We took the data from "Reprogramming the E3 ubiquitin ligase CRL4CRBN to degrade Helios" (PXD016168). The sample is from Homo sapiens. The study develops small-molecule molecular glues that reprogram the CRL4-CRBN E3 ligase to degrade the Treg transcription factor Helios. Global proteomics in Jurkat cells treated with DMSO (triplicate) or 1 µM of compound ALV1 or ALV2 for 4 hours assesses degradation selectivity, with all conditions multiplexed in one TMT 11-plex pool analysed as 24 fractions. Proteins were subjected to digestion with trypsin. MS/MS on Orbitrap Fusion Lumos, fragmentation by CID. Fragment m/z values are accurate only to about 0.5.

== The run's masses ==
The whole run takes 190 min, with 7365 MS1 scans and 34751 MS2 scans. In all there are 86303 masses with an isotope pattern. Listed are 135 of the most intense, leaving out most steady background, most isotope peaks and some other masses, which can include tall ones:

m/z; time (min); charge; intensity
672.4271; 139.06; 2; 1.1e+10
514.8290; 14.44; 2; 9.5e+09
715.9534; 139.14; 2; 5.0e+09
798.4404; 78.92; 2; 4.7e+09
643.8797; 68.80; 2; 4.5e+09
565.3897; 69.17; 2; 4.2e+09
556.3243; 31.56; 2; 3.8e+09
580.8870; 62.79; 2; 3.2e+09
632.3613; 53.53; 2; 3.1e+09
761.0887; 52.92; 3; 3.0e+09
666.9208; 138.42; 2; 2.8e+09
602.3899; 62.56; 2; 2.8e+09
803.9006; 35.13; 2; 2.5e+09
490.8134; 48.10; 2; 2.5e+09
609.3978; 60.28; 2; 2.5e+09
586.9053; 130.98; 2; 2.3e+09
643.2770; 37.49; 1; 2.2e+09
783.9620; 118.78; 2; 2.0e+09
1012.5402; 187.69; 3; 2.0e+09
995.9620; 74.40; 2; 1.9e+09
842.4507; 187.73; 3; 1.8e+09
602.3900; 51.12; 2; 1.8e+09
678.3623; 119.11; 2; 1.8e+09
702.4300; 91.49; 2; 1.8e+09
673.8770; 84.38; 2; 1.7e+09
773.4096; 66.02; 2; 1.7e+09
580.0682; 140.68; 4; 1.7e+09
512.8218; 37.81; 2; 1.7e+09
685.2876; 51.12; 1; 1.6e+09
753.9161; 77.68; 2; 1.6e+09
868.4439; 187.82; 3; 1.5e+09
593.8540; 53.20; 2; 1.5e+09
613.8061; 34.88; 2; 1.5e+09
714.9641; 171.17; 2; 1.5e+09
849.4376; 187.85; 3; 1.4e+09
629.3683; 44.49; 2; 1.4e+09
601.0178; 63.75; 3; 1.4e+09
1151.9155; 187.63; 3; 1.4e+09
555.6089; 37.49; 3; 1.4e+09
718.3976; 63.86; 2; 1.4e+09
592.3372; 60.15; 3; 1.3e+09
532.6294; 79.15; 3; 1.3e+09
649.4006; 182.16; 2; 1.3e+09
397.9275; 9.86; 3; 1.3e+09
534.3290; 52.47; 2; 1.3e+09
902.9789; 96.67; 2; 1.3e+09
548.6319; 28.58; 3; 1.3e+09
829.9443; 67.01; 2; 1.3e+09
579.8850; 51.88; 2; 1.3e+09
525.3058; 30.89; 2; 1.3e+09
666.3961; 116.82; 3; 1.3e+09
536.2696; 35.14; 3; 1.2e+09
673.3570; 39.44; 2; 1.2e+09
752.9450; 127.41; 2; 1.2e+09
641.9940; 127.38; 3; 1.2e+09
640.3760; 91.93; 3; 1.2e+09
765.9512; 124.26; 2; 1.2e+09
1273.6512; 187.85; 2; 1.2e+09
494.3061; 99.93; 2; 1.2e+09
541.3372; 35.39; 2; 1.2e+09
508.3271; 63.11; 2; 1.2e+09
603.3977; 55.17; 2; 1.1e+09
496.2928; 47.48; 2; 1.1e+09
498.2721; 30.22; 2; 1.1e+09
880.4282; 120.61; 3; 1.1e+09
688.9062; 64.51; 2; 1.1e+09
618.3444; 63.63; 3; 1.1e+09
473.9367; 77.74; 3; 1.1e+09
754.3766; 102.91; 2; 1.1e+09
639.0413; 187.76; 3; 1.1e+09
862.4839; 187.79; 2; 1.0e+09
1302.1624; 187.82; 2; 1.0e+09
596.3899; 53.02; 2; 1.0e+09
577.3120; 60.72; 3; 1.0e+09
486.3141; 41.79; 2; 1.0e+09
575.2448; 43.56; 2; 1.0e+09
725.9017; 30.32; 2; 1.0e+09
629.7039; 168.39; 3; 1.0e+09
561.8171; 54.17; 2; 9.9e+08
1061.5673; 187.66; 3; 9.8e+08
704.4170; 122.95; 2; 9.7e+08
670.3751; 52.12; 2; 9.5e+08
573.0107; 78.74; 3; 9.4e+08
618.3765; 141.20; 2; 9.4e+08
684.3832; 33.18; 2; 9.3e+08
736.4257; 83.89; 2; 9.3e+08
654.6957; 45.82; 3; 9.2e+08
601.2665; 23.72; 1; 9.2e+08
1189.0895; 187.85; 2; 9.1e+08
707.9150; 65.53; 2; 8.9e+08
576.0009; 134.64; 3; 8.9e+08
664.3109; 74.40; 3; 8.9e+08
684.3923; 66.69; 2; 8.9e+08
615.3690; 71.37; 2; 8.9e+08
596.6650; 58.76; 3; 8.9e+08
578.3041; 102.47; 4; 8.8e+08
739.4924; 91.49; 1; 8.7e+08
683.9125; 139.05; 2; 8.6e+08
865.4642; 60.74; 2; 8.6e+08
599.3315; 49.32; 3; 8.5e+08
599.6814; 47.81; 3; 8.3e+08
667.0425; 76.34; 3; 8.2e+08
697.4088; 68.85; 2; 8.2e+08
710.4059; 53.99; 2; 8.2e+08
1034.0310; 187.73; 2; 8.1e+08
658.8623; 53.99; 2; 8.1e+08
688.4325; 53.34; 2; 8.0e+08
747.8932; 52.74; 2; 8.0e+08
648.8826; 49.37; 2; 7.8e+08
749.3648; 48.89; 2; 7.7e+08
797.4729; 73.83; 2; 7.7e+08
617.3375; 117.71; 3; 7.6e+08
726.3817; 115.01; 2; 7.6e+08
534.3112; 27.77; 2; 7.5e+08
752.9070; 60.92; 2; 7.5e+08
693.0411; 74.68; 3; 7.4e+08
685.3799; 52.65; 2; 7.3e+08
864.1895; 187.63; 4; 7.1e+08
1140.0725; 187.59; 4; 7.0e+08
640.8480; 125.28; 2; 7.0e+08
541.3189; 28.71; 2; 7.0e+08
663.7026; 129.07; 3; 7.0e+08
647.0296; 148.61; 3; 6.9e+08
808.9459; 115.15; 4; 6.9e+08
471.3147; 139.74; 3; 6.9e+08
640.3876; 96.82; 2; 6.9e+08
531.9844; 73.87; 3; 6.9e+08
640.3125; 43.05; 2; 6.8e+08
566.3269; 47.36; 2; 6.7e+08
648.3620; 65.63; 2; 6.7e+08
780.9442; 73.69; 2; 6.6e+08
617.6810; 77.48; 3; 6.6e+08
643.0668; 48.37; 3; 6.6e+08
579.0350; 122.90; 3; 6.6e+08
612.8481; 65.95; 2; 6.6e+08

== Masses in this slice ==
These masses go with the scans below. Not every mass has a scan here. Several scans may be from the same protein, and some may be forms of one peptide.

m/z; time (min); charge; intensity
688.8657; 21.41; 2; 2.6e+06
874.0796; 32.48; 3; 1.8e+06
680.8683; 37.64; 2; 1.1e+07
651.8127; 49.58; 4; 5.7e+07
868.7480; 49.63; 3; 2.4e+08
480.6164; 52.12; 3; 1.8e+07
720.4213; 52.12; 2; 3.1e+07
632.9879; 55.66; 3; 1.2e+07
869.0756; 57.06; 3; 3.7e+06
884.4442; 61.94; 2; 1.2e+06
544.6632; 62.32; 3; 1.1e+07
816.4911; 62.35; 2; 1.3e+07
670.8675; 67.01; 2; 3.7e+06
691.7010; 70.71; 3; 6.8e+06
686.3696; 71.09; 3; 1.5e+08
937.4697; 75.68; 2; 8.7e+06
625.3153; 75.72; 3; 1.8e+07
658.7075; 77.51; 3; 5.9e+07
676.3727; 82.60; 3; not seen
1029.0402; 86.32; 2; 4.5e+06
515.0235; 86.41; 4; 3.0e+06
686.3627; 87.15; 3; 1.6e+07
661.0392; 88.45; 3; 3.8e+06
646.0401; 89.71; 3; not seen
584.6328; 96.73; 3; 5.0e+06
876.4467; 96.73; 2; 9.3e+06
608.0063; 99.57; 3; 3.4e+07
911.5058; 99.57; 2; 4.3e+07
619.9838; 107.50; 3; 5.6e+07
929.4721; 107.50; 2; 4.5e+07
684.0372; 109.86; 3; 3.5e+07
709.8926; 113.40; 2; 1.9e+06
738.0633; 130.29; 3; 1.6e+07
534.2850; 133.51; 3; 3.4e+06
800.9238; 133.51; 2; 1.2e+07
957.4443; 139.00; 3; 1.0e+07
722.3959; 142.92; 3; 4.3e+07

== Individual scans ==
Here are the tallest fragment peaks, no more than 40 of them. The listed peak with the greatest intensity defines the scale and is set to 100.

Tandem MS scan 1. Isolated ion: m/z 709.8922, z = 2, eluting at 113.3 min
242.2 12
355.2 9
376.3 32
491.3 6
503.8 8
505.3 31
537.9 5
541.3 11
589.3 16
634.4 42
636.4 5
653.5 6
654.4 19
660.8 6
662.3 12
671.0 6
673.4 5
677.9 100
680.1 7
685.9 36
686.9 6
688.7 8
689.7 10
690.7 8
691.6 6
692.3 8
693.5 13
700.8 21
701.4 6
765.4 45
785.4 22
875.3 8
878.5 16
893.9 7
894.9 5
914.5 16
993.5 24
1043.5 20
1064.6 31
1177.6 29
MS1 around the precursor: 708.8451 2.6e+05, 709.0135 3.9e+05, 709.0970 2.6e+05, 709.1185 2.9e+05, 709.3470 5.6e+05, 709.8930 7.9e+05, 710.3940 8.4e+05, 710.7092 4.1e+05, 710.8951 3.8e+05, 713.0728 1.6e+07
Annotated peaks: 376.3 = y(1) +K[+229.1629], 505.3 = y(2) +E, 634.4 = y(3) +E, 765.4 = y(4) +M, 878.5 = y(5) +L, 993.5 = y(6) +D, 1064.6 = y(7) +A, 1177.6 = y(8) +I, 589.3 = y(8) 2+, 653.5 = y(9) 2+ +Q, 242.2 = b(2) +IQ, 355.2 = b(3) +I, 541.3 = b(5) +AD, 654.4 = b(6) +L, 785.4 = b(7) +M, 914.5 = b(8) +E, 1043.5 = b(9) +E, 636.4 = b(6)-H2O, 700.8 = parent-H2O 2+
Likeliest peptide: IQIADLMEEK[+229.1629] - 99%

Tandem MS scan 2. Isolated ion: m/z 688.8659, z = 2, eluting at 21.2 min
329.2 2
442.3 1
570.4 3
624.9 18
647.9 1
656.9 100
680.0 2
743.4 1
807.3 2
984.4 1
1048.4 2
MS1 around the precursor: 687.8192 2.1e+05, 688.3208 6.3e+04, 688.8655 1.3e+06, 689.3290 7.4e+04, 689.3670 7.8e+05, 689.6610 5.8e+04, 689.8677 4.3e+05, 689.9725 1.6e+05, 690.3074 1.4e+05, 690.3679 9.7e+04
Annotated peaks: 329.2 = b(1) +[+229.1629]-V, 442.3 = b(2) +I, 570.4 = b(3) +Q
Likeliest peptide: [+229.1629]-VIQPM[+15.9949]GM[+15.9949]SPR - 90%

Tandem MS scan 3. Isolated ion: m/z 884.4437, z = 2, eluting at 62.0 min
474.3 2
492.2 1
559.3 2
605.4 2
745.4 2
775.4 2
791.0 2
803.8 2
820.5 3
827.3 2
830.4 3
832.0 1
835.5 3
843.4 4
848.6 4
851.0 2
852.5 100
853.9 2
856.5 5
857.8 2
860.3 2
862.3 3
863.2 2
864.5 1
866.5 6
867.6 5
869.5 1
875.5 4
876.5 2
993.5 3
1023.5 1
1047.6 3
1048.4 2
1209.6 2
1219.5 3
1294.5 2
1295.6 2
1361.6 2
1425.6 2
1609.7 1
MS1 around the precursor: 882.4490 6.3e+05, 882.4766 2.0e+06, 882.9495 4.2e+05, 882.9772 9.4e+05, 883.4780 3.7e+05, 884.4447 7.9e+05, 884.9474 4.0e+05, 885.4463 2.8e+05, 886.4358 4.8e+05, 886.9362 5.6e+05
Annotated peaks: 775.4 = y(6), 559.3 = b(3) +[+229.1629]-LSE, 745.4 = b(5) +GE, 993.5 = b(7) +FT, 1219.5 = b(9) +PE
Likeliest peptide: [+229.1629]-LSEGEFTPEM[+15.9949]QVR - 90%

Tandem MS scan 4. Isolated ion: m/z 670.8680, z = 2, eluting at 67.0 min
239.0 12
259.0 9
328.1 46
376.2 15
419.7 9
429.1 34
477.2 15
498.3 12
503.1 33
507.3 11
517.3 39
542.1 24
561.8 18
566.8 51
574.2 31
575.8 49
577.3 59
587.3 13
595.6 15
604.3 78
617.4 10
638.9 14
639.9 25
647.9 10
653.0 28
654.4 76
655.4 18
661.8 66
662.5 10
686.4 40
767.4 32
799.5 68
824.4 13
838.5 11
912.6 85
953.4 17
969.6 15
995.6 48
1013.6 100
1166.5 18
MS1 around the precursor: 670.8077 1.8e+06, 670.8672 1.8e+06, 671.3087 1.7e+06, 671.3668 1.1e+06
Annotated peaks: 328.1 = y(3) +HGD, 429.1 = y(4) +T, 542.1 = y(5) +L, 655.4 = y(6) +L, 587.3 = b(3) +[+229.1629]-EEV, 686.4 = b(4) +V, 799.5 = b(5) +L, 912.6 = b(6) +L, 1013.6 = b(7) +T, 604.3 = b(9) 2+ +HG, 995.6 = b(7)-H2O, 661.8 = parent-H2O 2+
Likeliest peptide: [+229.1629]-EEVVLLTHGD - 99%

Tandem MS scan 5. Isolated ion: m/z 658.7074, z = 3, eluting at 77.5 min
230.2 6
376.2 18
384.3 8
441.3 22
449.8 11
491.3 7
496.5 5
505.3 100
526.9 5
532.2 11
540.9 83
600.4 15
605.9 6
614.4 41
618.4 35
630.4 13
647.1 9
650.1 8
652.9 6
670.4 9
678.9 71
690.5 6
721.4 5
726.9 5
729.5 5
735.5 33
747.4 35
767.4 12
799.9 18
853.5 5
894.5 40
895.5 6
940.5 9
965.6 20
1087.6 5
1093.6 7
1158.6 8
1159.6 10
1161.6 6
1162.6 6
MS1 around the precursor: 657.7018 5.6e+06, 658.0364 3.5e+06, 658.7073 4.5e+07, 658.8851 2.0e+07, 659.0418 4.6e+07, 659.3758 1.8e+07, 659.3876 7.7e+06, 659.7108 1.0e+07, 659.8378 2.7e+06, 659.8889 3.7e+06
Annotated peaks: 376.2 = y(1) +K[+229.1629], 505.3 = y(2) +E, 618.4 = y(3) +I, 747.4 = y(4) +E, 894.5 = y(5) +F, 965.6 = y(6) +A, 1093.6 = y(7) +Q, 630.4 = b(4), 767.4 = b(5) +H, 384.3 = b(5) 2+, 441.3 = b(6) 2+ +N, 540.9 = b(8) 2+ +QA, 614.4 = b(9) 2+ +F, 678.9 = b(10) 2+ +E, 735.5 = b(11) 2+ +I, 799.9 = b(12) 2+ +E, 600.4 = y(3)-H2O, 532.2 = b(8)-H2O 2+ or b(8)-NH3 2+, 652.9 = parent-H2O 3+, 895.5 = y(5) M+1
Likeliest peptide: [+229.1629]-VTSLHNQAFEIEK[+229.1629] - 99%

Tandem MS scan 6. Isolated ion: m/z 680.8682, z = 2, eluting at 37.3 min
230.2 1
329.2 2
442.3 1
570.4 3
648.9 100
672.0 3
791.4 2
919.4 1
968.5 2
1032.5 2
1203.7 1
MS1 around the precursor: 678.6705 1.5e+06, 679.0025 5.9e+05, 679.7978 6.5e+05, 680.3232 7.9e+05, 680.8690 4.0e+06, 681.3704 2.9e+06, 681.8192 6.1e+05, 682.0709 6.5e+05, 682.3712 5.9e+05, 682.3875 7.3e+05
Annotated peaks: 791.4 = y(7), 919.4 = y(8) +Q, 1032.5 = y(9) +I, 329.2 = b(1) +[+229.1629]-V, 442.3 = b(2) +I, 570.4 = b(3) +Q, 672.0 = parent-H2O 2+
Likeliest peptide: [+229.1629]-VIQPMGM[+15.9949]SPR - 50%; alternatively [+229.1629]-VIQPM[+15.9949]GMSPR - 40%

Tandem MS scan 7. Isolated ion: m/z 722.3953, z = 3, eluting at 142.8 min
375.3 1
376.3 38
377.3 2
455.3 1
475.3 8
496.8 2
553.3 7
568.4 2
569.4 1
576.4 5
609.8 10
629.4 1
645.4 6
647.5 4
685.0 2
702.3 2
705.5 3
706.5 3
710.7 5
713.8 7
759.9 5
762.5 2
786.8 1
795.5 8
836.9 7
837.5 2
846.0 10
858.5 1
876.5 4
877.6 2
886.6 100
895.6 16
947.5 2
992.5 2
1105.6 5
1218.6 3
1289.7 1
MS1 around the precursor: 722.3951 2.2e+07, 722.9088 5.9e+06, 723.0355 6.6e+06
Annotated peaks: 376.3 = y(1) +K[+229.1629], 475.3 = y(2) +V, 576.4 = y(3) +T, 647.5 = y(4) +A, 762.5 = y(5) +D, 876.5 = y(6) +N, 947.5 = y(7) +A, 992.5 = b(7), 1105.6 = b(8) +I, 553.3 = b(8) 2+, 1218.6 = b(9) +I, 609.8 = b(9) 2+, 1289.7 = b(10) +A, 645.4 = b(10) 2+, 702.3 = b(11) 2+ +N, 759.9 = b(12) 2+ +D, 795.5 = b(13) 2+ +A, 846.0 = b(14) 2+ +T, 895.6 = b(15) 2+ +V, 836.9 = b(14)-H2O 2+, 886.6 = b(15)-H2O 2+, 377.3 = y(1) M+1, 877.6 = y(6) M+1
Likeliest peptide: [+229.1629]-VSGVEC[+57.0215]MIIANDATVK[+229.1629] - 99%

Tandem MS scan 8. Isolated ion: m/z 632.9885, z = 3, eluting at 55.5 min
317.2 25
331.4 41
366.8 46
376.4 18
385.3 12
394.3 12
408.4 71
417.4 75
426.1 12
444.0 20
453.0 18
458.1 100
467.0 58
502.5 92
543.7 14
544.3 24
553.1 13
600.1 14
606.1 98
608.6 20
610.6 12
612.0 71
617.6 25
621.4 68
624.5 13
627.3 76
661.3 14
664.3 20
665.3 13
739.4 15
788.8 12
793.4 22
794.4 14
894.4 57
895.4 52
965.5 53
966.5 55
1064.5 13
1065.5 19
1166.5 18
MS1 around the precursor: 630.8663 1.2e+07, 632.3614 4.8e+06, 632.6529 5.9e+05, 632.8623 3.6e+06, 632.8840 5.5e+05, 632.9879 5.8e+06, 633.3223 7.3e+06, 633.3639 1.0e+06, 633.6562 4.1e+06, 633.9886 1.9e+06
Annotated peaks: 664.3 = y(5), 793.4 = y(6) +E, 894.4 = y(7) +T, 965.5 = y(8) +A, 1064.5 = y(9) +V, 661.3 = b(3) +[+229.1629]-M[+15.9949]FH, 331.4 = b(3) 2+, 366.8 = b(4) 2+ +A, 417.4 = b(5) 2+ +T, 467.0 = b(6) 2+ +V, 502.5 = b(7) 2+ +A, 553.1 = b(8) 2+ +T, 617.6 = b(9) 2+ +E, 788.8 = b(12) 2+ +NEV, 608.6 = b(9)-H2O 2+, 627.3 = parent-H2O 3+, 794.4 = y(6) M+1
Likeliest peptide: [+229.1629]-M[+15.9949]FHATVATENEVFR - 99%

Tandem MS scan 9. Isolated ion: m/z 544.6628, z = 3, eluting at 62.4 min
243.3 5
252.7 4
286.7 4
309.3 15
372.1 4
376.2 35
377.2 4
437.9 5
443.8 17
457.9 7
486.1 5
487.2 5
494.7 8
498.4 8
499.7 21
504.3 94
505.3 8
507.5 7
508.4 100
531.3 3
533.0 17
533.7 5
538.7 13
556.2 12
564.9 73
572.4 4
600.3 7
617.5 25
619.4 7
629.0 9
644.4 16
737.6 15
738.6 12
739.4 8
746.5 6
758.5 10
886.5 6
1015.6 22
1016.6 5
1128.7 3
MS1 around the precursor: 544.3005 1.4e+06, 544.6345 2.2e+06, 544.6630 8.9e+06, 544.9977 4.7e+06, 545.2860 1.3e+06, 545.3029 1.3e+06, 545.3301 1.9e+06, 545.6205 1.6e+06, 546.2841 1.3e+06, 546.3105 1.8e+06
Annotated peaks: 376.2 = y(1) +K[+229.1629], 504.3 = y(2) +Q, 252.7 = y(2) 2+, 617.5 = y(3) +I, 309.3 = y(3) 2+, 746.5 = y(4) +E, 437.9 = y(5) 2+ +Q, 494.7 = y(6) 2+ +N, 531.3 = b(3) +[+229.1629]-VTT, 644.4 = b(4) +I, 758.5 = b(5) +N, 886.5 = b(6) +Q, 443.8 = b(6) 2+, 1015.6 = b(7) +E, 508.4 = b(7) 2+, 1128.7 = b(8) +I, 564.9 = b(8) 2+, 629.0 = b(9) 2+ +Q, 600.3 = y(3)-NH3, 538.7 = parent-H2O 3+, 377.2 = y(1) M+1, 505.3 = y(2) M+1, 1016.6 = b(7) M+1
Likeliest peptide: [+229.1629]-VTTINQEIQK[+229.1629] - 99%

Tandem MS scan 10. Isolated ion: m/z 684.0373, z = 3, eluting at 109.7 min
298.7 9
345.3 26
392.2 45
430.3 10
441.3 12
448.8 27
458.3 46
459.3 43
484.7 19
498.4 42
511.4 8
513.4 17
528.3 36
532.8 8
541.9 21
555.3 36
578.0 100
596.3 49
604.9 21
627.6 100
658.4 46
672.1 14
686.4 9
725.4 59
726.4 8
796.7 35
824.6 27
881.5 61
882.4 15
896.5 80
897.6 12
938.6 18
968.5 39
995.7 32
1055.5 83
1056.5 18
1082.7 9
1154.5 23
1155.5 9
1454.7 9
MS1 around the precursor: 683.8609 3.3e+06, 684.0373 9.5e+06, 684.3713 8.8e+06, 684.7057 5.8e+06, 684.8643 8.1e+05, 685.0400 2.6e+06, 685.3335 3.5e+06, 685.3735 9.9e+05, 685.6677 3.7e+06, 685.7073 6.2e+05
Annotated peaks: 459.3 = y(4), 596.3 = y(5) +H, 298.7 = y(5) 2+, 725.4 = y(6) +E, 824.6 = y(7) +V, 881.5 = y(8) +G, 968.5 = y(9) +S, 484.7 = y(9) 2+, 1055.5 = y(10) +S, 528.3 = y(10) 2+, 1154.5 = y(11) +V, 578.0 = y(11) 2+, 345.3 = b(1) +[+229.1629]-D, 458.3 = b(2) +I, 555.3 = b(3) +P, 686.4 = b(4) +M, 392.2 = b(5) 2+ +P, 896.5 = b(6) +L, 448.8 = b(6) 2+, 995.7 = b(7) +V, 498.4 = b(7) 2+, 1082.7 = b(8) +S, 541.9 = b(8) 2+, 1454.7 = b(12), 796.7 = b(13) 2+ +H, 938.6 = b(16) 2+ +GNL, 532.8 = b(8)-H2O 2+, 604.9 = b(10)-H2O 2+, 430.3 = a(2), 658.4 = a(4), 441.3 = y(8) 2+ or y(4)-H2O, 726.4 = y(6) M+1, 882.4 = y(8) M+1, 897.6 = b(6) M+1, 1056.5 = y(10) M+1, 1155.5 = y(11) M+1
Likeliest peptide: [+229.1629]-DIPMPLVSSGVEHGNLR - 99%

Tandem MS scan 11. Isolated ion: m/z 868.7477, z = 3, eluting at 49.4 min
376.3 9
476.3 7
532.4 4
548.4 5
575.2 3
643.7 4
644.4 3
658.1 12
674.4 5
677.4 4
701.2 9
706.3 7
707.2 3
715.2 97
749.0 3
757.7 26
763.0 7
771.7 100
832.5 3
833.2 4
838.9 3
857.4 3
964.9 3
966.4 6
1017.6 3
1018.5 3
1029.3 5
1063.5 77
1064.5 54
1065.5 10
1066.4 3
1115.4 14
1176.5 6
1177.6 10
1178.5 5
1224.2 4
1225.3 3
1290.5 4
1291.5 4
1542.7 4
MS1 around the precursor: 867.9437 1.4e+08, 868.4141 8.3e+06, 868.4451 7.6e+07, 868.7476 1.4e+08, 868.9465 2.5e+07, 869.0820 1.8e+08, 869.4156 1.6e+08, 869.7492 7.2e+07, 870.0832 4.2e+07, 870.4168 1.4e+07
Annotated peaks: 376.3 = y(1) +K[+229.1629], 548.4 = y(3) +GD, 677.4 = y(4) +E, 966.4 = y(6) +C[+57.0215]E, 1063.5 = y(7) +P, 532.4 = y(7) 2+, 1176.5 = y(8) +I, 1290.5 = y(9) +N, 476.3 = b(2) +[+229.1629]-MD, 575.2 = b(3) +V, 674.4 = b(4) +V, 832.5 = b(6) +GT, 1017.6 = b(8) +GQ, 1177.6 = b(9) +C[+57.0215], 658.1 = b(10) 2+ +H, 715.2 = b(11) 2+ +N, 771.7 = b(12) 2+ +I, 1115.4 = b(18) 2+, 1064.5 = y(7) M+1, 1178.5 = b(9) M+1
Likeliest peptide: [+229.1629]-MDVVGTGQC[+57.0215]HNIPC[+57.0215]EEGDK[+229.1629] - 99%

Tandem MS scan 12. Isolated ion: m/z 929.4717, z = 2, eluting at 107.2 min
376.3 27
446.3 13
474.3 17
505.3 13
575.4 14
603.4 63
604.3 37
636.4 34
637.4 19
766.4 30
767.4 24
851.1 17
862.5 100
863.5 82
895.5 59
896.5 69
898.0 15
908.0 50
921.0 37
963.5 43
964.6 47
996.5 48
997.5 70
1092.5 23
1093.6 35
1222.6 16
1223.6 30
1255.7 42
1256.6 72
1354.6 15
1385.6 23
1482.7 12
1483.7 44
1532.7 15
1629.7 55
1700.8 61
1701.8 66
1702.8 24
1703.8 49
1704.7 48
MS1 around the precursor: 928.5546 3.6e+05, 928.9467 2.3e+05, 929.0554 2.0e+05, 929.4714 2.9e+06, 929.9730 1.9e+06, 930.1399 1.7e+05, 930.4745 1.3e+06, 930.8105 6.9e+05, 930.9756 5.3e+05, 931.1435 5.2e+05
Annotated peaks: 376.3 = y(1) +K[+229.1629], 505.3 = y(2) +E, 636.4 = y(3) +M, 862.5 = y(5) +PE, 963.5 = y(6) +T, 1092.5 = y(7) +E, 1255.7 = y(8) +Y, 474.3 = b(2) +[+229.1629]-PF, 603.4 = b(3) +E, 766.4 = b(4) +Y, 895.5 = b(5) +E, 996.5 = b(6) +T, 1093.6 = b(7) +P, 1222.6 = b(8) +E, 1482.7 = b(10) +ME, 446.3 = a(2), 575.4 = a(3)
Likeliest peptide: [+229.1629]-PFEYETPEMEK[+229.1629] - 99%

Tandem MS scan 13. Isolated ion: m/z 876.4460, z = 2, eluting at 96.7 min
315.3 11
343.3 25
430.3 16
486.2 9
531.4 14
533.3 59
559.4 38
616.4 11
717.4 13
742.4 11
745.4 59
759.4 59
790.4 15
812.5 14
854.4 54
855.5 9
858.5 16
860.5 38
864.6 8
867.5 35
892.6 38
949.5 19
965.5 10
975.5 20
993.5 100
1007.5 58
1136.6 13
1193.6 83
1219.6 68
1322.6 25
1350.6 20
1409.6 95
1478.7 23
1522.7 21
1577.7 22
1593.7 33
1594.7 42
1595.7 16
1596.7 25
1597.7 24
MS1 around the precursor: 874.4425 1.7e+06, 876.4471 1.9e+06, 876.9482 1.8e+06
Against scan 3, this peptide measures about 16.00 Da lighter. The peaks in common include that scan's b(3), b(5), b(7) and b(9). Moved by the same mass: that scan's y(6) to 759.4.
Annotated peaks: 533.3 = y(4), 759.4 = y(6) +PE, 860.5 = y(7) +T, 1007.5 = y(8) +F, 1136.6 = y(9) +E, 1193.6 = y(10) +G, 1322.6 = y(11) +E, 1409.6 = y(12) +S, 343.3 = b(1) +[+229.1629]-L, 430.3 = b(2) +S, 559.4 = b(3) +E, 616.4 = b(4) +G, 745.4 = b(5) +E, 892.6 = b(6) +F, 993.5 = b(7) +T, 1219.6 = b(9) +PE, 1350.6 = b(10) +M, 1478.7 = b(11) +Q, 1577.7 = b(12) +V, 742.4 = y(6)-NH3, 975.5 = b(7)-H2O, 315.3 = a(1), 531.4 = a(3), 717.4 = a(5), 965.5 = a(7), 867.5 = parent-H2O 2+
Likeliest peptide: [+229.1629]-LSEGEFTPEMQVR - 99%

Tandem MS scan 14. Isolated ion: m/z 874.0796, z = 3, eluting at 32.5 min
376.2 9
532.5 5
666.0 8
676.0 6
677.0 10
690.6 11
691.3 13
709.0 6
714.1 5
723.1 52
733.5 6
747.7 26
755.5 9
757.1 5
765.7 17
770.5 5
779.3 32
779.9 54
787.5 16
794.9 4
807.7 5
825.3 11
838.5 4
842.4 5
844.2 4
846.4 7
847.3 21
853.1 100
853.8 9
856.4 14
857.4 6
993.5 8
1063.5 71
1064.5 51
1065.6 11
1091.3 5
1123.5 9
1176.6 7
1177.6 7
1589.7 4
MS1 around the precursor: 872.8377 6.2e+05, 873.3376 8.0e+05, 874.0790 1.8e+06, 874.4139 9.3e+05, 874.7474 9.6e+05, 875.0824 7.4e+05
Against scan 11, this peptide measures about 16.00 Da heavier. The peaks in common include scan 11's y(1), y(7), y(7) 2+ and y(8). Shifted by that mass, divided by the ion's charge: scan 11's b(4) to 690.6, b(10) 2+ to 666.0, b(11) 2+ to 723.1, b(12) 2+ to 779.3.
Annotated peaks: 376.2 = y(1) +K[+229.1629], 1063.5 = y(7), 532.5 = y(7) 2+, 1176.6 = y(8) +I, 690.6 = b(4), 666.0 = b(10) 2+, 723.1 = b(11) 2+ +N, 779.3 = b(12) 2+ +I, 770.5 = b(12)-H2O 2+, 1064.5 = y(7) M+1
Likeliest peptide: [+229.1629]-M[+15.9949]DVVGTGQC[+57.0215]HNIPC[+57.0215]EEGDK[+229.1629] - 99%

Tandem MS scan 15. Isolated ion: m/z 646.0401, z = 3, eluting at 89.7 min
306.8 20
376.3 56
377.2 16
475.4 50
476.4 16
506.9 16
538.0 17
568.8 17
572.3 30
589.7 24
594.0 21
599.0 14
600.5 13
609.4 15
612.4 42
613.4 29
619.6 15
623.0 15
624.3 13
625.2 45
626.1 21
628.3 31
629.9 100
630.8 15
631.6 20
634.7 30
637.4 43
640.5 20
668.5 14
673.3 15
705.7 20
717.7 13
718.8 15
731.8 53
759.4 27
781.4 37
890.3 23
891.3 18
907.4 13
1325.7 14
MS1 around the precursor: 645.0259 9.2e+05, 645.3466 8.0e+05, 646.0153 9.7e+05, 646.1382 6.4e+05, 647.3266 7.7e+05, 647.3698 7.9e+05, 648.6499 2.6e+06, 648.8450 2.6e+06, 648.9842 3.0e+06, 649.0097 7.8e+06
Annotated peaks: 376.3 = y(1) +K[+229.1629], 475.4 = y(2) +V, 612.4 = y(3) +H, 306.8 = y(3) 2+, 759.4 = y(4) +F, 568.8 = y(7) 2+ +TQF, 718.8 = y(10) 2+ +ATQ, 572.3 = b(4), 673.3 = b(5) +T, 589.7 = b(9) 2+, 731.8 = b(11) 2+ +FH, 781.4 = b(12) 2+ +V, 377.2 = y(1) M+1, 476.4 = y(2) M+1
Likeliest peptide: [+229.1629]-ATVATQTQFFHVK[+229.1629] - 99%

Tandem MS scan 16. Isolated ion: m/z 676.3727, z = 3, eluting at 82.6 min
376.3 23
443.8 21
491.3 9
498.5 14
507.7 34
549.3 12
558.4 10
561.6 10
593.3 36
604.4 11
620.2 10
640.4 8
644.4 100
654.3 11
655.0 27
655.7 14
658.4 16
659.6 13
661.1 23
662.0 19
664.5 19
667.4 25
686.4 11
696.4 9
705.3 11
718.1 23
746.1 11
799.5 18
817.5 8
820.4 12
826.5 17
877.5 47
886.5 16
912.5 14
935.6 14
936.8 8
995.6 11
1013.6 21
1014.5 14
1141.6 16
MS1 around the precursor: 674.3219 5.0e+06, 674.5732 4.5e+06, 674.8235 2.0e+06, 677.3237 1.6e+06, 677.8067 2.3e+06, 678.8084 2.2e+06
Compared with scan 4, this peptide measures about 686.37 Da heavier. The peaks in common include scan 4's b(4), b(5), b(6), b(7) and b(9) 2+.
Annotated peaks: 376.3 = y(1) +K[+229.1629], 491.3 = y(2) +D, 705.3 = y(4) +S[+27.9949]V, 820.4 = y(5) +D, 877.5 = y(6) +G, 558.4 = y(8) 2+ +TH, 686.4 = b(4), 799.5 = b(5) +L, 912.5 = b(6) +L, 1013.6 = b(7) +T, 604.4 = b(9) 2+ +HG, 826.5 = b(13) 2+, 549.3 = y(8)-H2O 2+, 995.6 = b(7)-H2O, 817.5 = b(13)-H2O 2+, 658.4 = a(4), 507.7 = y(7) 2+ or b(7) 2+
Likeliest peptide: [+229.1629]-EEVVLLTHGDS[+27.9949]VDK[+229.1629] - 90%

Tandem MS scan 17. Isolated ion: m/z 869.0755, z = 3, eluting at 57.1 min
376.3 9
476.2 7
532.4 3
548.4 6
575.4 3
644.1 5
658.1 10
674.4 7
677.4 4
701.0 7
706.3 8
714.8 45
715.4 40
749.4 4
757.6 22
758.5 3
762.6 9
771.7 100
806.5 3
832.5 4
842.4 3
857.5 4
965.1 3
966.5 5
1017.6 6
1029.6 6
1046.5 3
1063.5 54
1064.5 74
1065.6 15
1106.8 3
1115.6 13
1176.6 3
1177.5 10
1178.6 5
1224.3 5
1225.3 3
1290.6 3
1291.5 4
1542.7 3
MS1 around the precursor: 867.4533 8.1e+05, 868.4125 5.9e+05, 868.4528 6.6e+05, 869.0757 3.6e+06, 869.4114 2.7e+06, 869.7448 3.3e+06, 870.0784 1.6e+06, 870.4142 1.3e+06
Compared with scan 11, this peptide measures about 0.98 Da heavier. Recurring here: that scan's b(12) 2+, b(18) 2+, y(1), y(3), y(4), y(7), y(7) 2+ and y(8).
Annotated peaks: 376.3 = y(1) +K[+229.1629], 548.4 = y(3) +GD, 677.4 = y(4) +E, 806.5 = y(5) +E, 1063.5 = y(7) +PC[+57.0215], 532.4 = y(7) 2+, 1176.6 = y(8) +I, 1291.5 = y(9) +N[+0.9840], 714.8 = y(10) 2+ +H, 476.2 = b(2) +[+229.1629]-MD, 575.4 = b(3) +V, 674.4 = b(4) +V, 832.5 = b(6) +GT, 1017.6 = b(8) +GQ, 1177.5 = b(9) +C[+57.0215], 658.1 = b(10) 2+ +H, 1542.7 = b(12) +N[+0.9840]I, 771.7 = b(12) 2+, 965.1 = b(15) 2+ +PC[+57.0215]E, 1029.6 = b(16) 2+ +E, 1115.6 = b(18) 2+ +GD, 1046.5 = y(7)-NH3, 1178.6 = b(9) M+1
Likeliest peptide: [+229.1629]-MDVVGTGQC[+57.0215]HN[+0.9840]IPC[+57.0215]EEGDK[+229.1629] - 90%

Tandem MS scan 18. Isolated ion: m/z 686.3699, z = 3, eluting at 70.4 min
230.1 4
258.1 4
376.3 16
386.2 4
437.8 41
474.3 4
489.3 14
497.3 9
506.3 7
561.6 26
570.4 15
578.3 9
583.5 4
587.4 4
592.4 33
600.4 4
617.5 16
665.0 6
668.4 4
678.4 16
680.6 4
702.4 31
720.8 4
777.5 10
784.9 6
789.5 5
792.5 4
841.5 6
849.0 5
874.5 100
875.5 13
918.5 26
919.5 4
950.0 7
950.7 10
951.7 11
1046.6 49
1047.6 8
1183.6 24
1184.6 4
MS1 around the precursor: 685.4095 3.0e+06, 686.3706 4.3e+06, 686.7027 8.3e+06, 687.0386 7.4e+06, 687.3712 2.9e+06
Annotated peaks: 376.3 = y(1) +K[+229.1629], 489.3 = y(2) +L, 617.5 = y(3) +Q, 777.5 = y(4) +C[+57.0215], 874.5 = y(5) +P, 437.8 = y(5) 2+, 506.3 = y(6) 2+ +H, 570.4 = y(7) 2+ +Q, 678.4 = y(9) 2+ +SE, 792.5 = y(11) 2+ +LD, 849.0 = y(12) 2+ +L, 474.3 = b(2) +[+229.1629]-ML, 587.4 = b(3) +L, 702.4 = b(4) +D, 789.5 = b(5) +S, 918.5 = b(6) +E, 1046.6 = b(7) +Q, 1183.6 = b(8) +H, 592.4 = b(8) 2+, 720.8 = b(10) 2+ +PC[+57.0215], 784.9 = b(11) 2+ +Q, 841.5 = b(12) 2+ +L, 600.4 = y(3)-NH3, 583.5 = b(8)-H2O 2+, 680.6 = parent-H2O 3+, 875.5 = y(5) M+1, 919.5 = b(6) M+1, 1047.6 = b(7) M+1, 1184.6 = b(8) M+1
Likeliest peptide: [+229.1629]-MLLDSEQHPC[+57.0215]QLK[+229.1629] - 99%

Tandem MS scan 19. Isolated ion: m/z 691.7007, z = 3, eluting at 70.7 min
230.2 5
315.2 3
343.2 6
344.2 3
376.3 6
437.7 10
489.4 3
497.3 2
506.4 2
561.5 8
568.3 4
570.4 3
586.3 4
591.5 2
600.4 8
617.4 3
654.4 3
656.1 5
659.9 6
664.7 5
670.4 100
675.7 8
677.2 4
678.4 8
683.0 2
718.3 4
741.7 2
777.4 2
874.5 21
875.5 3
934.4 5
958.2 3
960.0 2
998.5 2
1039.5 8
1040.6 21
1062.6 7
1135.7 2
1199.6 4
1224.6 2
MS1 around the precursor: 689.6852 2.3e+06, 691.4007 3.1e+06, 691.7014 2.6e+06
Compared with scan 18, this peptide measures about 15.99 Da heavier. Shared peaks include that scan's y(2), y(3), y(4), y(5), y(5) 2+, y(6) 2+, y(7) 2+ and y(9) 2+. Moved by the same mass: scan 18's b(4) to 718.3, b(6) to 934.4, b(7) to 1062.6, b(8) to 1199.6.
Annotated peaks: 376.3 = y(1) +K[+229.1629], 489.4 = y(2) +L, 617.4 = y(3) +Q, 777.4 = y(4) +C[+57.0215], 874.5 = y(5) +P, 437.7 = y(5) 2+, 506.4 = y(6) 2+ +H, 570.4 = y(7) 2+ +Q, 678.4 = y(9) 2+ +SE, 718.3 = b(4), 934.4 = b(6) +SE, 1062.6 = b(7) +Q, 1199.6 = b(8) +H, 600.4 = b(8) 2+ or y(3)-NH3, 875.5 = y(5) M+1
Likeliest peptide: [+229.1629]-M[+15.9949]LLDSEQHPC[+57.0215]QLK[+229.1629] - 99%

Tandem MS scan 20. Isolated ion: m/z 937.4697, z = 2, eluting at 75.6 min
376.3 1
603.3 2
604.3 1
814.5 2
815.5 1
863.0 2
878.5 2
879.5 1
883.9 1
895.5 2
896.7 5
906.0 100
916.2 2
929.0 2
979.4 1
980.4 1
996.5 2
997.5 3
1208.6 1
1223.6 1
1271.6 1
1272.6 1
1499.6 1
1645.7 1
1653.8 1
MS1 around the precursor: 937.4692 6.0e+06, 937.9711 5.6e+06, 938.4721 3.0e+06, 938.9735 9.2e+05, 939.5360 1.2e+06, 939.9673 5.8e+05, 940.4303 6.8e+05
Compared with scan 12, the neutral mass is about 16.00 Da heavier. Recurring here: that scan's b(3), b(5), b(6) and y(1).
Annotated peaks: 376.3 = y(1) +K[+229.1629], 603.3 = b(3) +[+229.1629]-PFE, 895.5 = b(5) +YE, 996.5 = b(6) +T
Likeliest peptide: [+229.1629]-PFEYETPEM[+15.9949]EK[+229.1629] - 85%

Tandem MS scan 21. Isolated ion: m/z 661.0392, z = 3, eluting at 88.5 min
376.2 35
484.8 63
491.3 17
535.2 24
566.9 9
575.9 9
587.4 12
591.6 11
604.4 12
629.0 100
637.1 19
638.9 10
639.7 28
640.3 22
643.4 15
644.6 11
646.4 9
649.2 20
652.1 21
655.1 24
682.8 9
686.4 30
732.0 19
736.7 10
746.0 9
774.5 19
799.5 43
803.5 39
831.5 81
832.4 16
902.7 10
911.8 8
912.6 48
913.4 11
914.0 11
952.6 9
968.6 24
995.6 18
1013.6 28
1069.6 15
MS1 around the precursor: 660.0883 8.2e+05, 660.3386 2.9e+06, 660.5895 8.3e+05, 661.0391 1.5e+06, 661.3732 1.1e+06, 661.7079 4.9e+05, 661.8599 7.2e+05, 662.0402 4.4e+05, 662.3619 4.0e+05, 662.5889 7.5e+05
Compared with scan 16, this peptide measures about 46.00 Da lighter. Shared peaks include scan 16's b(4), b(5), b(6), b(7), b(9) 2+, y(1) and y(2). Moved by the same mass, divided by the ion's charge: scan 16's b(13) 2+ to 803.5, y(5) to 774.5, y(6) to 831.5, y(8) 2+ to 535.2.
Annotated peaks: 376.2 = y(1) +K[+229.1629], 491.3 = y(2) +D, 774.5 = y(5) +D[-18.0106]SV, 831.5 = y(6) +G, 968.6 = y(7) +H, 484.8 = y(7) 2+, 1069.6 = y(8) +T, 535.2 = y(8) 2+, 587.4 = b(3) +[+229.1629]-EEV, 686.4 = b(4) +V, 799.5 = b(5) +L, 912.6 = b(6) +L, 1013.6 = b(7) +T, 575.9 = b(8) 2+ +H, 604.4 = b(9) 2+ +G, 746.0 = b(12) 2+ +D[-18.0106]SV, 803.5 = b(13) 2+ +D, 995.6 = b(7)-H2O, 566.9 = b(8)-H2O 2+, 655.1 = parent-H2O 3+, 832.4 = y(6) M+1, 913.4 = b(6) M+1
Likeliest peptide: [+229.1629]-EEVVLLTHGD[-18.0106]SVDK[+229.1629] - 60%; alternatively [+229.1629]-EEVVLLTHGDS[-18.0106]VDK[+229.1629] - 30%

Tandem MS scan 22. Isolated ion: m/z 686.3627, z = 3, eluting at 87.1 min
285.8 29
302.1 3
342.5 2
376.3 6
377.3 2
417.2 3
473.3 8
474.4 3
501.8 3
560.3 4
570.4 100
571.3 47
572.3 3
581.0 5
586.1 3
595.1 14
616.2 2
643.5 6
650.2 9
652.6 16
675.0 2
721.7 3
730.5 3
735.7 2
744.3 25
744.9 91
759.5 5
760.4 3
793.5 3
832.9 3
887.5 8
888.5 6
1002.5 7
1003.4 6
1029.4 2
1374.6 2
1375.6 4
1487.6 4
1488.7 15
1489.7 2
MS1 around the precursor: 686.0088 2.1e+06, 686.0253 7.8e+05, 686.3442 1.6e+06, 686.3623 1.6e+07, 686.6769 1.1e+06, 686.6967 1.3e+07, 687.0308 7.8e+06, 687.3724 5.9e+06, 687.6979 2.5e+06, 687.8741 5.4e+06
Annotated peaks: 376.3 = y(1) +K[+229.1629], 473.3 = y(2) +P, 570.4 = y(3) +P, 285.8 = y(3) 2+, 650.2 = y(9) 2+, 560.3 = b(4), 759.5 = b(6) +QA, 887.5 = b(7) +Q, 1002.5 = b(8) +D, 501.8 = b(8) 2+, 595.1 = b(9) 2+ +W, 652.6 = b(10) 2+ +D, 1374.6 = b(11) +A, 1487.6 = b(12) +L, 744.3 = b(12) 2+, 643.5 = b(10)-H2O 2+, 377.3 = y(1) M+1, 474.4 = y(2) M+1, 571.3 = y(3) M+1
Likeliest peptide: [+229.1629]-SGGEQAQDWDALPPK[+229.1629] - 99%

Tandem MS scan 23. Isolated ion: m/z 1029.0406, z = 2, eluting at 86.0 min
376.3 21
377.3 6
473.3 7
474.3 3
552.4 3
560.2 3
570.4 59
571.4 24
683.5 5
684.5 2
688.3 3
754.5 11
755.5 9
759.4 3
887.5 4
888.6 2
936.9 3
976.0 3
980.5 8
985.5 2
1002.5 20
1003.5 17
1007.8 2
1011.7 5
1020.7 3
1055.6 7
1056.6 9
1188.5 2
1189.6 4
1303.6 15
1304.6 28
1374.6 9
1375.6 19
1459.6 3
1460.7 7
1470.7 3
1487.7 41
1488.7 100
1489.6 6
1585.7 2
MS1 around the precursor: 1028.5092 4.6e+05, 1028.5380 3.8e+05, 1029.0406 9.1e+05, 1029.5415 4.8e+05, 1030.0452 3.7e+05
The same neutral mass as scan 22, at another charge. Recurring here: scan 22's b(6), b(7), b(8), b(11), b(12), y(1), y(2) and y(3).
Annotated peaks: 376.3 = y(1) +K[+229.1629], 473.3 = y(2) +P, 570.4 = y(3) +P, 683.5 = y(4) +L, 754.5 = y(5) +A, 1055.6 = y(7) +WD, 560.2 = b(4), 688.3 = b(5) +Q, 759.4 = b(6) +A, 887.5 = b(7) +Q, 1002.5 = b(8) +D, 1188.5 = b(9) +W, 1303.6 = b(10) +D, 1374.6 = b(11) +A, 1487.7 = b(12) +L, 552.4 = y(3)-H2O, 985.5 = b(8)-NH3, 1470.7 = b(12)-NH3, 1459.6 = a(12), 377.3 = y(1) M+1, 474.3 = y(2) M+1, 571.4 = y(3) M+1, 684.5 = y(4) M+1, 888.6 = b(7) M+1
Likeliest peptide: [+229.1629]-SGGEQAQDWDALPPK[+229.1629] - 99%

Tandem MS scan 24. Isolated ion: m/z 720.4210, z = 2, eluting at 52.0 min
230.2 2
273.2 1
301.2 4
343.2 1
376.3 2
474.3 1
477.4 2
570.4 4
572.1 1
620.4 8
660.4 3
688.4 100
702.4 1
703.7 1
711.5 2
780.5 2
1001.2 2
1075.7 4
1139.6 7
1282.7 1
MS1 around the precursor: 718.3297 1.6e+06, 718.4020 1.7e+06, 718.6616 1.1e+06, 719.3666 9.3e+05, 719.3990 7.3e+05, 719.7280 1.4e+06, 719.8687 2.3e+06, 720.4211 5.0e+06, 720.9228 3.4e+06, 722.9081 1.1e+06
Annotated peaks: 376.3 = y(1) +K[+229.1629], 477.4 = y(2) +T, 780.5 = y(5) +GM[+15.9949]V, 1139.6 = y(8) +PYV, 570.4 = y(8) 2+, 301.2 = b(1) +[+229.1629]-A, 660.4 = b(4) +PYV, 273.2 = a(1)
Likeliest peptide: [+229.1629]-APYVGM[+15.9949]VTK[+229.1629] - 85%

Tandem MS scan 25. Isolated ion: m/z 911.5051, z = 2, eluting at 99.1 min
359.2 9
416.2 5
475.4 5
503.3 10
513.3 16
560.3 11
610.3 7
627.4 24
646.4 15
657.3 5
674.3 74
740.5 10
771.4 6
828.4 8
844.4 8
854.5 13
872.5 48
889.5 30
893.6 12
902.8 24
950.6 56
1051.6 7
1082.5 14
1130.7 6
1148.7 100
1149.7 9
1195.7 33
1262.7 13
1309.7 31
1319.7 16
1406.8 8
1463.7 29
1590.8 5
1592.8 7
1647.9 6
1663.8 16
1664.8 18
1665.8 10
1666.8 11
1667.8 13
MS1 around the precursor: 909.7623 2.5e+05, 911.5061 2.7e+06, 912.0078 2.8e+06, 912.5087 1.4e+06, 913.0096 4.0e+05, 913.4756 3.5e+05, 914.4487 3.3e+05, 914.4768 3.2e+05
Annotated peaks: 513.3 = y(5), 627.4 = y(6) +N, 740.5 = y(7) +I, 950.6 = y(9) +PL, 1051.6 = y(10) +T, 1148.7 = y(11) +P, 1262.7 = y(12) +N, 1319.7 = y(13) +G, 1463.7 = y(15) +GS, 359.2 = b(1) +[+229.1629]-E, 503.3 = b(3) +GS, 560.3 = b(4) +G, 674.3 = b(5) +N, 771.4 = b(6) +P, 872.5 = b(7) +T, 1082.5 = b(9) +PL, 1195.7 = b(10) +I, 1309.7 = b(11) +N, 1590.8 = b(14) +PLA, 1647.9 = b(15) +G, 610.3 = y(6)-NH3, 1130.7 = y(11)-H2O, 657.3 = b(5)-NH3, 854.5 = b(7)-H2O, 475.4 = a(3), 646.4 = a(5), 844.4 = a(7), 1406.8 = y(14) or b(12), 902.8 = parent-H2O 2+, 1149.7 = y(11) M+1
Likeliest peptide: [+229.1629]-EGSGNPTPLINPLAGR - 99%

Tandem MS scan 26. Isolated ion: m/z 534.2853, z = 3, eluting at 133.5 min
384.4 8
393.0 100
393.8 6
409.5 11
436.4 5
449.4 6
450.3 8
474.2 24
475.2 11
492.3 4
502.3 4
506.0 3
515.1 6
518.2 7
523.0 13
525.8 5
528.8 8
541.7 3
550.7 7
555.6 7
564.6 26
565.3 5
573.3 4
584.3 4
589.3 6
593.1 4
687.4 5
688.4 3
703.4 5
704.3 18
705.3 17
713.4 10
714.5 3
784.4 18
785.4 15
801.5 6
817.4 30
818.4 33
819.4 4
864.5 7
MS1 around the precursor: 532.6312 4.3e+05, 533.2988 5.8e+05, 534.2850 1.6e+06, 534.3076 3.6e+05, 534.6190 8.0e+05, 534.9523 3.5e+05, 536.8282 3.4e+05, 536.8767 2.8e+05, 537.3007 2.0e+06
Annotated peaks: 474.2 = y(4), 573.3 = y(5) +V, 687.4 = y(6) +N, 784.4 = y(7) +P, 393.0 = y(7) 2+, 492.3 = b(2) +[+229.1629]-MM, 589.3 = b(3) +P, 704.3 = b(4) +D, 817.4 = b(5) +L, 564.6 = b(8) 2+ +PNV
Likeliest peptide: [+229.1629]-MMPDLPNVGLER - 99%

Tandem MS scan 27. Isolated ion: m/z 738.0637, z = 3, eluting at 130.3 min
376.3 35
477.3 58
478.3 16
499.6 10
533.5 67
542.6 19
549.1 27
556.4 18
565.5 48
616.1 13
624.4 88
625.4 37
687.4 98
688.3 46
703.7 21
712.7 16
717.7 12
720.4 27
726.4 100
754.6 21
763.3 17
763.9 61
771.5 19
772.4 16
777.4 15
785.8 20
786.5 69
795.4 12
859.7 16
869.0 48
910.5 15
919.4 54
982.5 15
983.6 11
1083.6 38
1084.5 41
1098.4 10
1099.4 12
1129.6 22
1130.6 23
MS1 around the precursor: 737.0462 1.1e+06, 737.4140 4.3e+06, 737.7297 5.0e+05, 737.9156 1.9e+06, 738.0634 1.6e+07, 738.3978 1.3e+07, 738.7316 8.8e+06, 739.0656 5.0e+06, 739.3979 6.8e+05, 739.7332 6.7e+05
Annotated peaks: 376.3 = y(1) +K[+229.1629], 477.3 = y(2) +T, 624.4 = y(3) +F, 771.5 = y(4) +F, 1129.6 = y(8), 565.5 = y(8) 2+, 616.1 = y(9) 2+ +T, 763.3 = y(12) 2+ +PPT, 687.4 = b(4), 982.5 = b(7) +PPT, 1083.6 = b(8) +T, 542.6 = b(8) 2+, 919.4 = b(15) 2+, 533.5 = b(8)-H2O 2+, 859.7 = b(14)-H2O 2+, 556.4 = b(3) or y(8)-H2O 2+, 478.3 = y(2) M+1, 625.4 = y(3) M+1, 688.3 = b(4) M+1, 983.6 = b(7) M+1
Likeliest peptide: [+229.1629]-TPQMPPTTPSSSFFTK[+229.1629] - 99%

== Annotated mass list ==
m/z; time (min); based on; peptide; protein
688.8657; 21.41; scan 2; [+229.1629]-VIQPM[+15.9949]GM[+15.9949]SPR; RIC8A
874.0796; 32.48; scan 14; [+229.1629]-M[+15.9949]DVVGTGQC[+57.0215]HNIPC[+57.0215]EEGDK[+229.1629]; IFI16
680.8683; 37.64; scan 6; [+229.1629]-VIQPMGM[+15.9949]SPR (site uncertain); RIC8A
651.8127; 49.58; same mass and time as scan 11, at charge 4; [+229.1629]-MDVVGTGQC[+57.0215]HNIPC[+57.0215]EEGDK[+229.1629]; IFI16
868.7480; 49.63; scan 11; [+229.1629]-MDVVGTGQC[+57.0215]HNIPC[+57.0215]EEGDK[+229.1629]; IFI16
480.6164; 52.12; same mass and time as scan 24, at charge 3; [+229.1629]-APYVGM[+15.9949]VTK[+229.1629]; CNOT2
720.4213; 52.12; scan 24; [+229.1629]-APYVGM[+15.9949]VTK[+229.1629]; CNOT2
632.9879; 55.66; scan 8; [+229.1629]-M[+15.9949]FHATVATENEVFR; IFI16
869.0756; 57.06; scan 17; [+229.1629]-MDVVGTGQC[+57.0215]HN[+0.9840]IPC[+57.0215]EEGDK[+229.1629]; IFI16
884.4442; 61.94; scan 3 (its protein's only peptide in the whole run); [+229.1629]-LSEGEFTPEM[+15.9949]QVR; ASXL2 (rests on one peptide)
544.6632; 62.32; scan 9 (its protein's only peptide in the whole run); [+229.1629]-VTTINQEIQK[+229.1629]; NUF2 (rests on one peptide)
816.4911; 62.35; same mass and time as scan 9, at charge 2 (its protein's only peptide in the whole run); [+229.1629]-VTTINQEIQK[+229.1629]; NUF2 (rests on one peptide)
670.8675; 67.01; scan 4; [+229.1629]-EEVVLLTHGD; GMPS
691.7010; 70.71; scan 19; [+229.1629]-M[+15.9949]LLDSEQHPC[+57.0215]QLK[+229.1629]; PYCR2
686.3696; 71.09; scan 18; [+229.1629]-MLLDSEQHPC[+57.0215]QLK[+229.1629]; PYCR2
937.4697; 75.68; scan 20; [+229.1629]-PFEYETPEM[+15.9949]EK[+229.1629]; IFI16
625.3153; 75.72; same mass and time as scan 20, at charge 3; [+229.1629]-PFEYETPEM[+15.9949]EK[+229.1629]; IFI16
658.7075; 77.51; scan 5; [+229.1629]-VTSLHNQAFEIEK[+229.1629]; RB1CC1
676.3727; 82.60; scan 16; [+229.1629]-EEVVLLTHGDS[+27.9949]VDK[+229.1629]; GMPS
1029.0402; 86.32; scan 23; [+229.1629]-SGGEQAQDWDALPPK[+229.1629]; EMG1
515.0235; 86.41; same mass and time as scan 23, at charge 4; [+229.1629]-SGGEQAQDWDALPPK[+229.1629]; EMG1
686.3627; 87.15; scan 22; [+229.1629]-SGGEQAQDWDALPPK[+229.1629]; EMG1
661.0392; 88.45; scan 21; [+229.1629]-EEVVLLTHGD[-18.0106]SVDK[+229.1629] (site uncertain); GMPS
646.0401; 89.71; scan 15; [+229.1629]-ATVATQTQFFHVK[+229.1629]; IFI16 (or a close relative)
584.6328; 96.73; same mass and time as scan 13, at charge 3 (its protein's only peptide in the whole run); [+229.1629]-LSEGEFTPEMQVR; ASXL2 (rests on one peptide)
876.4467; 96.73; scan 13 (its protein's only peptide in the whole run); [+229.1629]-LSEGEFTPEMQVR; ASXL2 (rests on one peptide)
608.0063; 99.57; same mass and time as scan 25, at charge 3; [+229.1629]-EGSGNPTPLINPLAGR; CNOT2
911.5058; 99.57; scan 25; [+229.1629]-EGSGNPTPLINPLAGR; CNOT2
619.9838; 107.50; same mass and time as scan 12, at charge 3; [+229.1629]-PFEYETPEMEK[+229.1629]; IFI16
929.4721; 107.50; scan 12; [+229.1629]-PFEYETPEMEK[+229.1629]; IFI16
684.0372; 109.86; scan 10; [+229.1629]-DIPMPLVSSGVEHGNLR; ELP3
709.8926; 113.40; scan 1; IQIADLMEEK[+229.1629]; IFI16 (or a close relative)
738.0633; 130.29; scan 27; [+229.1629]-TPQMPPTTPSSSFFTK[+229.1629]; IFI16
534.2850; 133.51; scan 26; [+229.1629]-MMPDLPNVGLER; ELP3
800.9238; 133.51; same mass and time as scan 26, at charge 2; [+229.1629]-MMPDLPNVGLER; ELP3
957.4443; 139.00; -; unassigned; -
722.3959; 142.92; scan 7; [+229.1629]-VSGVEC[+57.0215]MIIANDATVK[+229.1629]; MCCC2

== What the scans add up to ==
- Scans 1, 8, 11, 12, 14, 15, 17, 20 and 27: 6 peptides of Gamma-interferon-inducible protein 16 (IFI16, Q16666). These scans cover residues 46-55, 215-225, 231-243, 343-361, 428-443 and 599-612 of its 785 residues. 2 of the peptides could also come from a close relative.
- Scans 4, 16 and 21: 2 peptides of GMP synthase [glutamine-hydrolyzing] (GMPS, P49915). These scans cover residues 146-159 of its 693 residues.
- Scans 10 and 26: 2 peptides of Elongator complex protein 3 (ELP3, Q9H9T3). These scans cover residues 285-296 and 368-384 of its 547 residues.
- Scans 24 and 25: 2 peptides of CCR4-NOT transcription complex subunit 2 (CNOT2, Q9NZN8). These scans cover residues 240-264 of its 540 residues.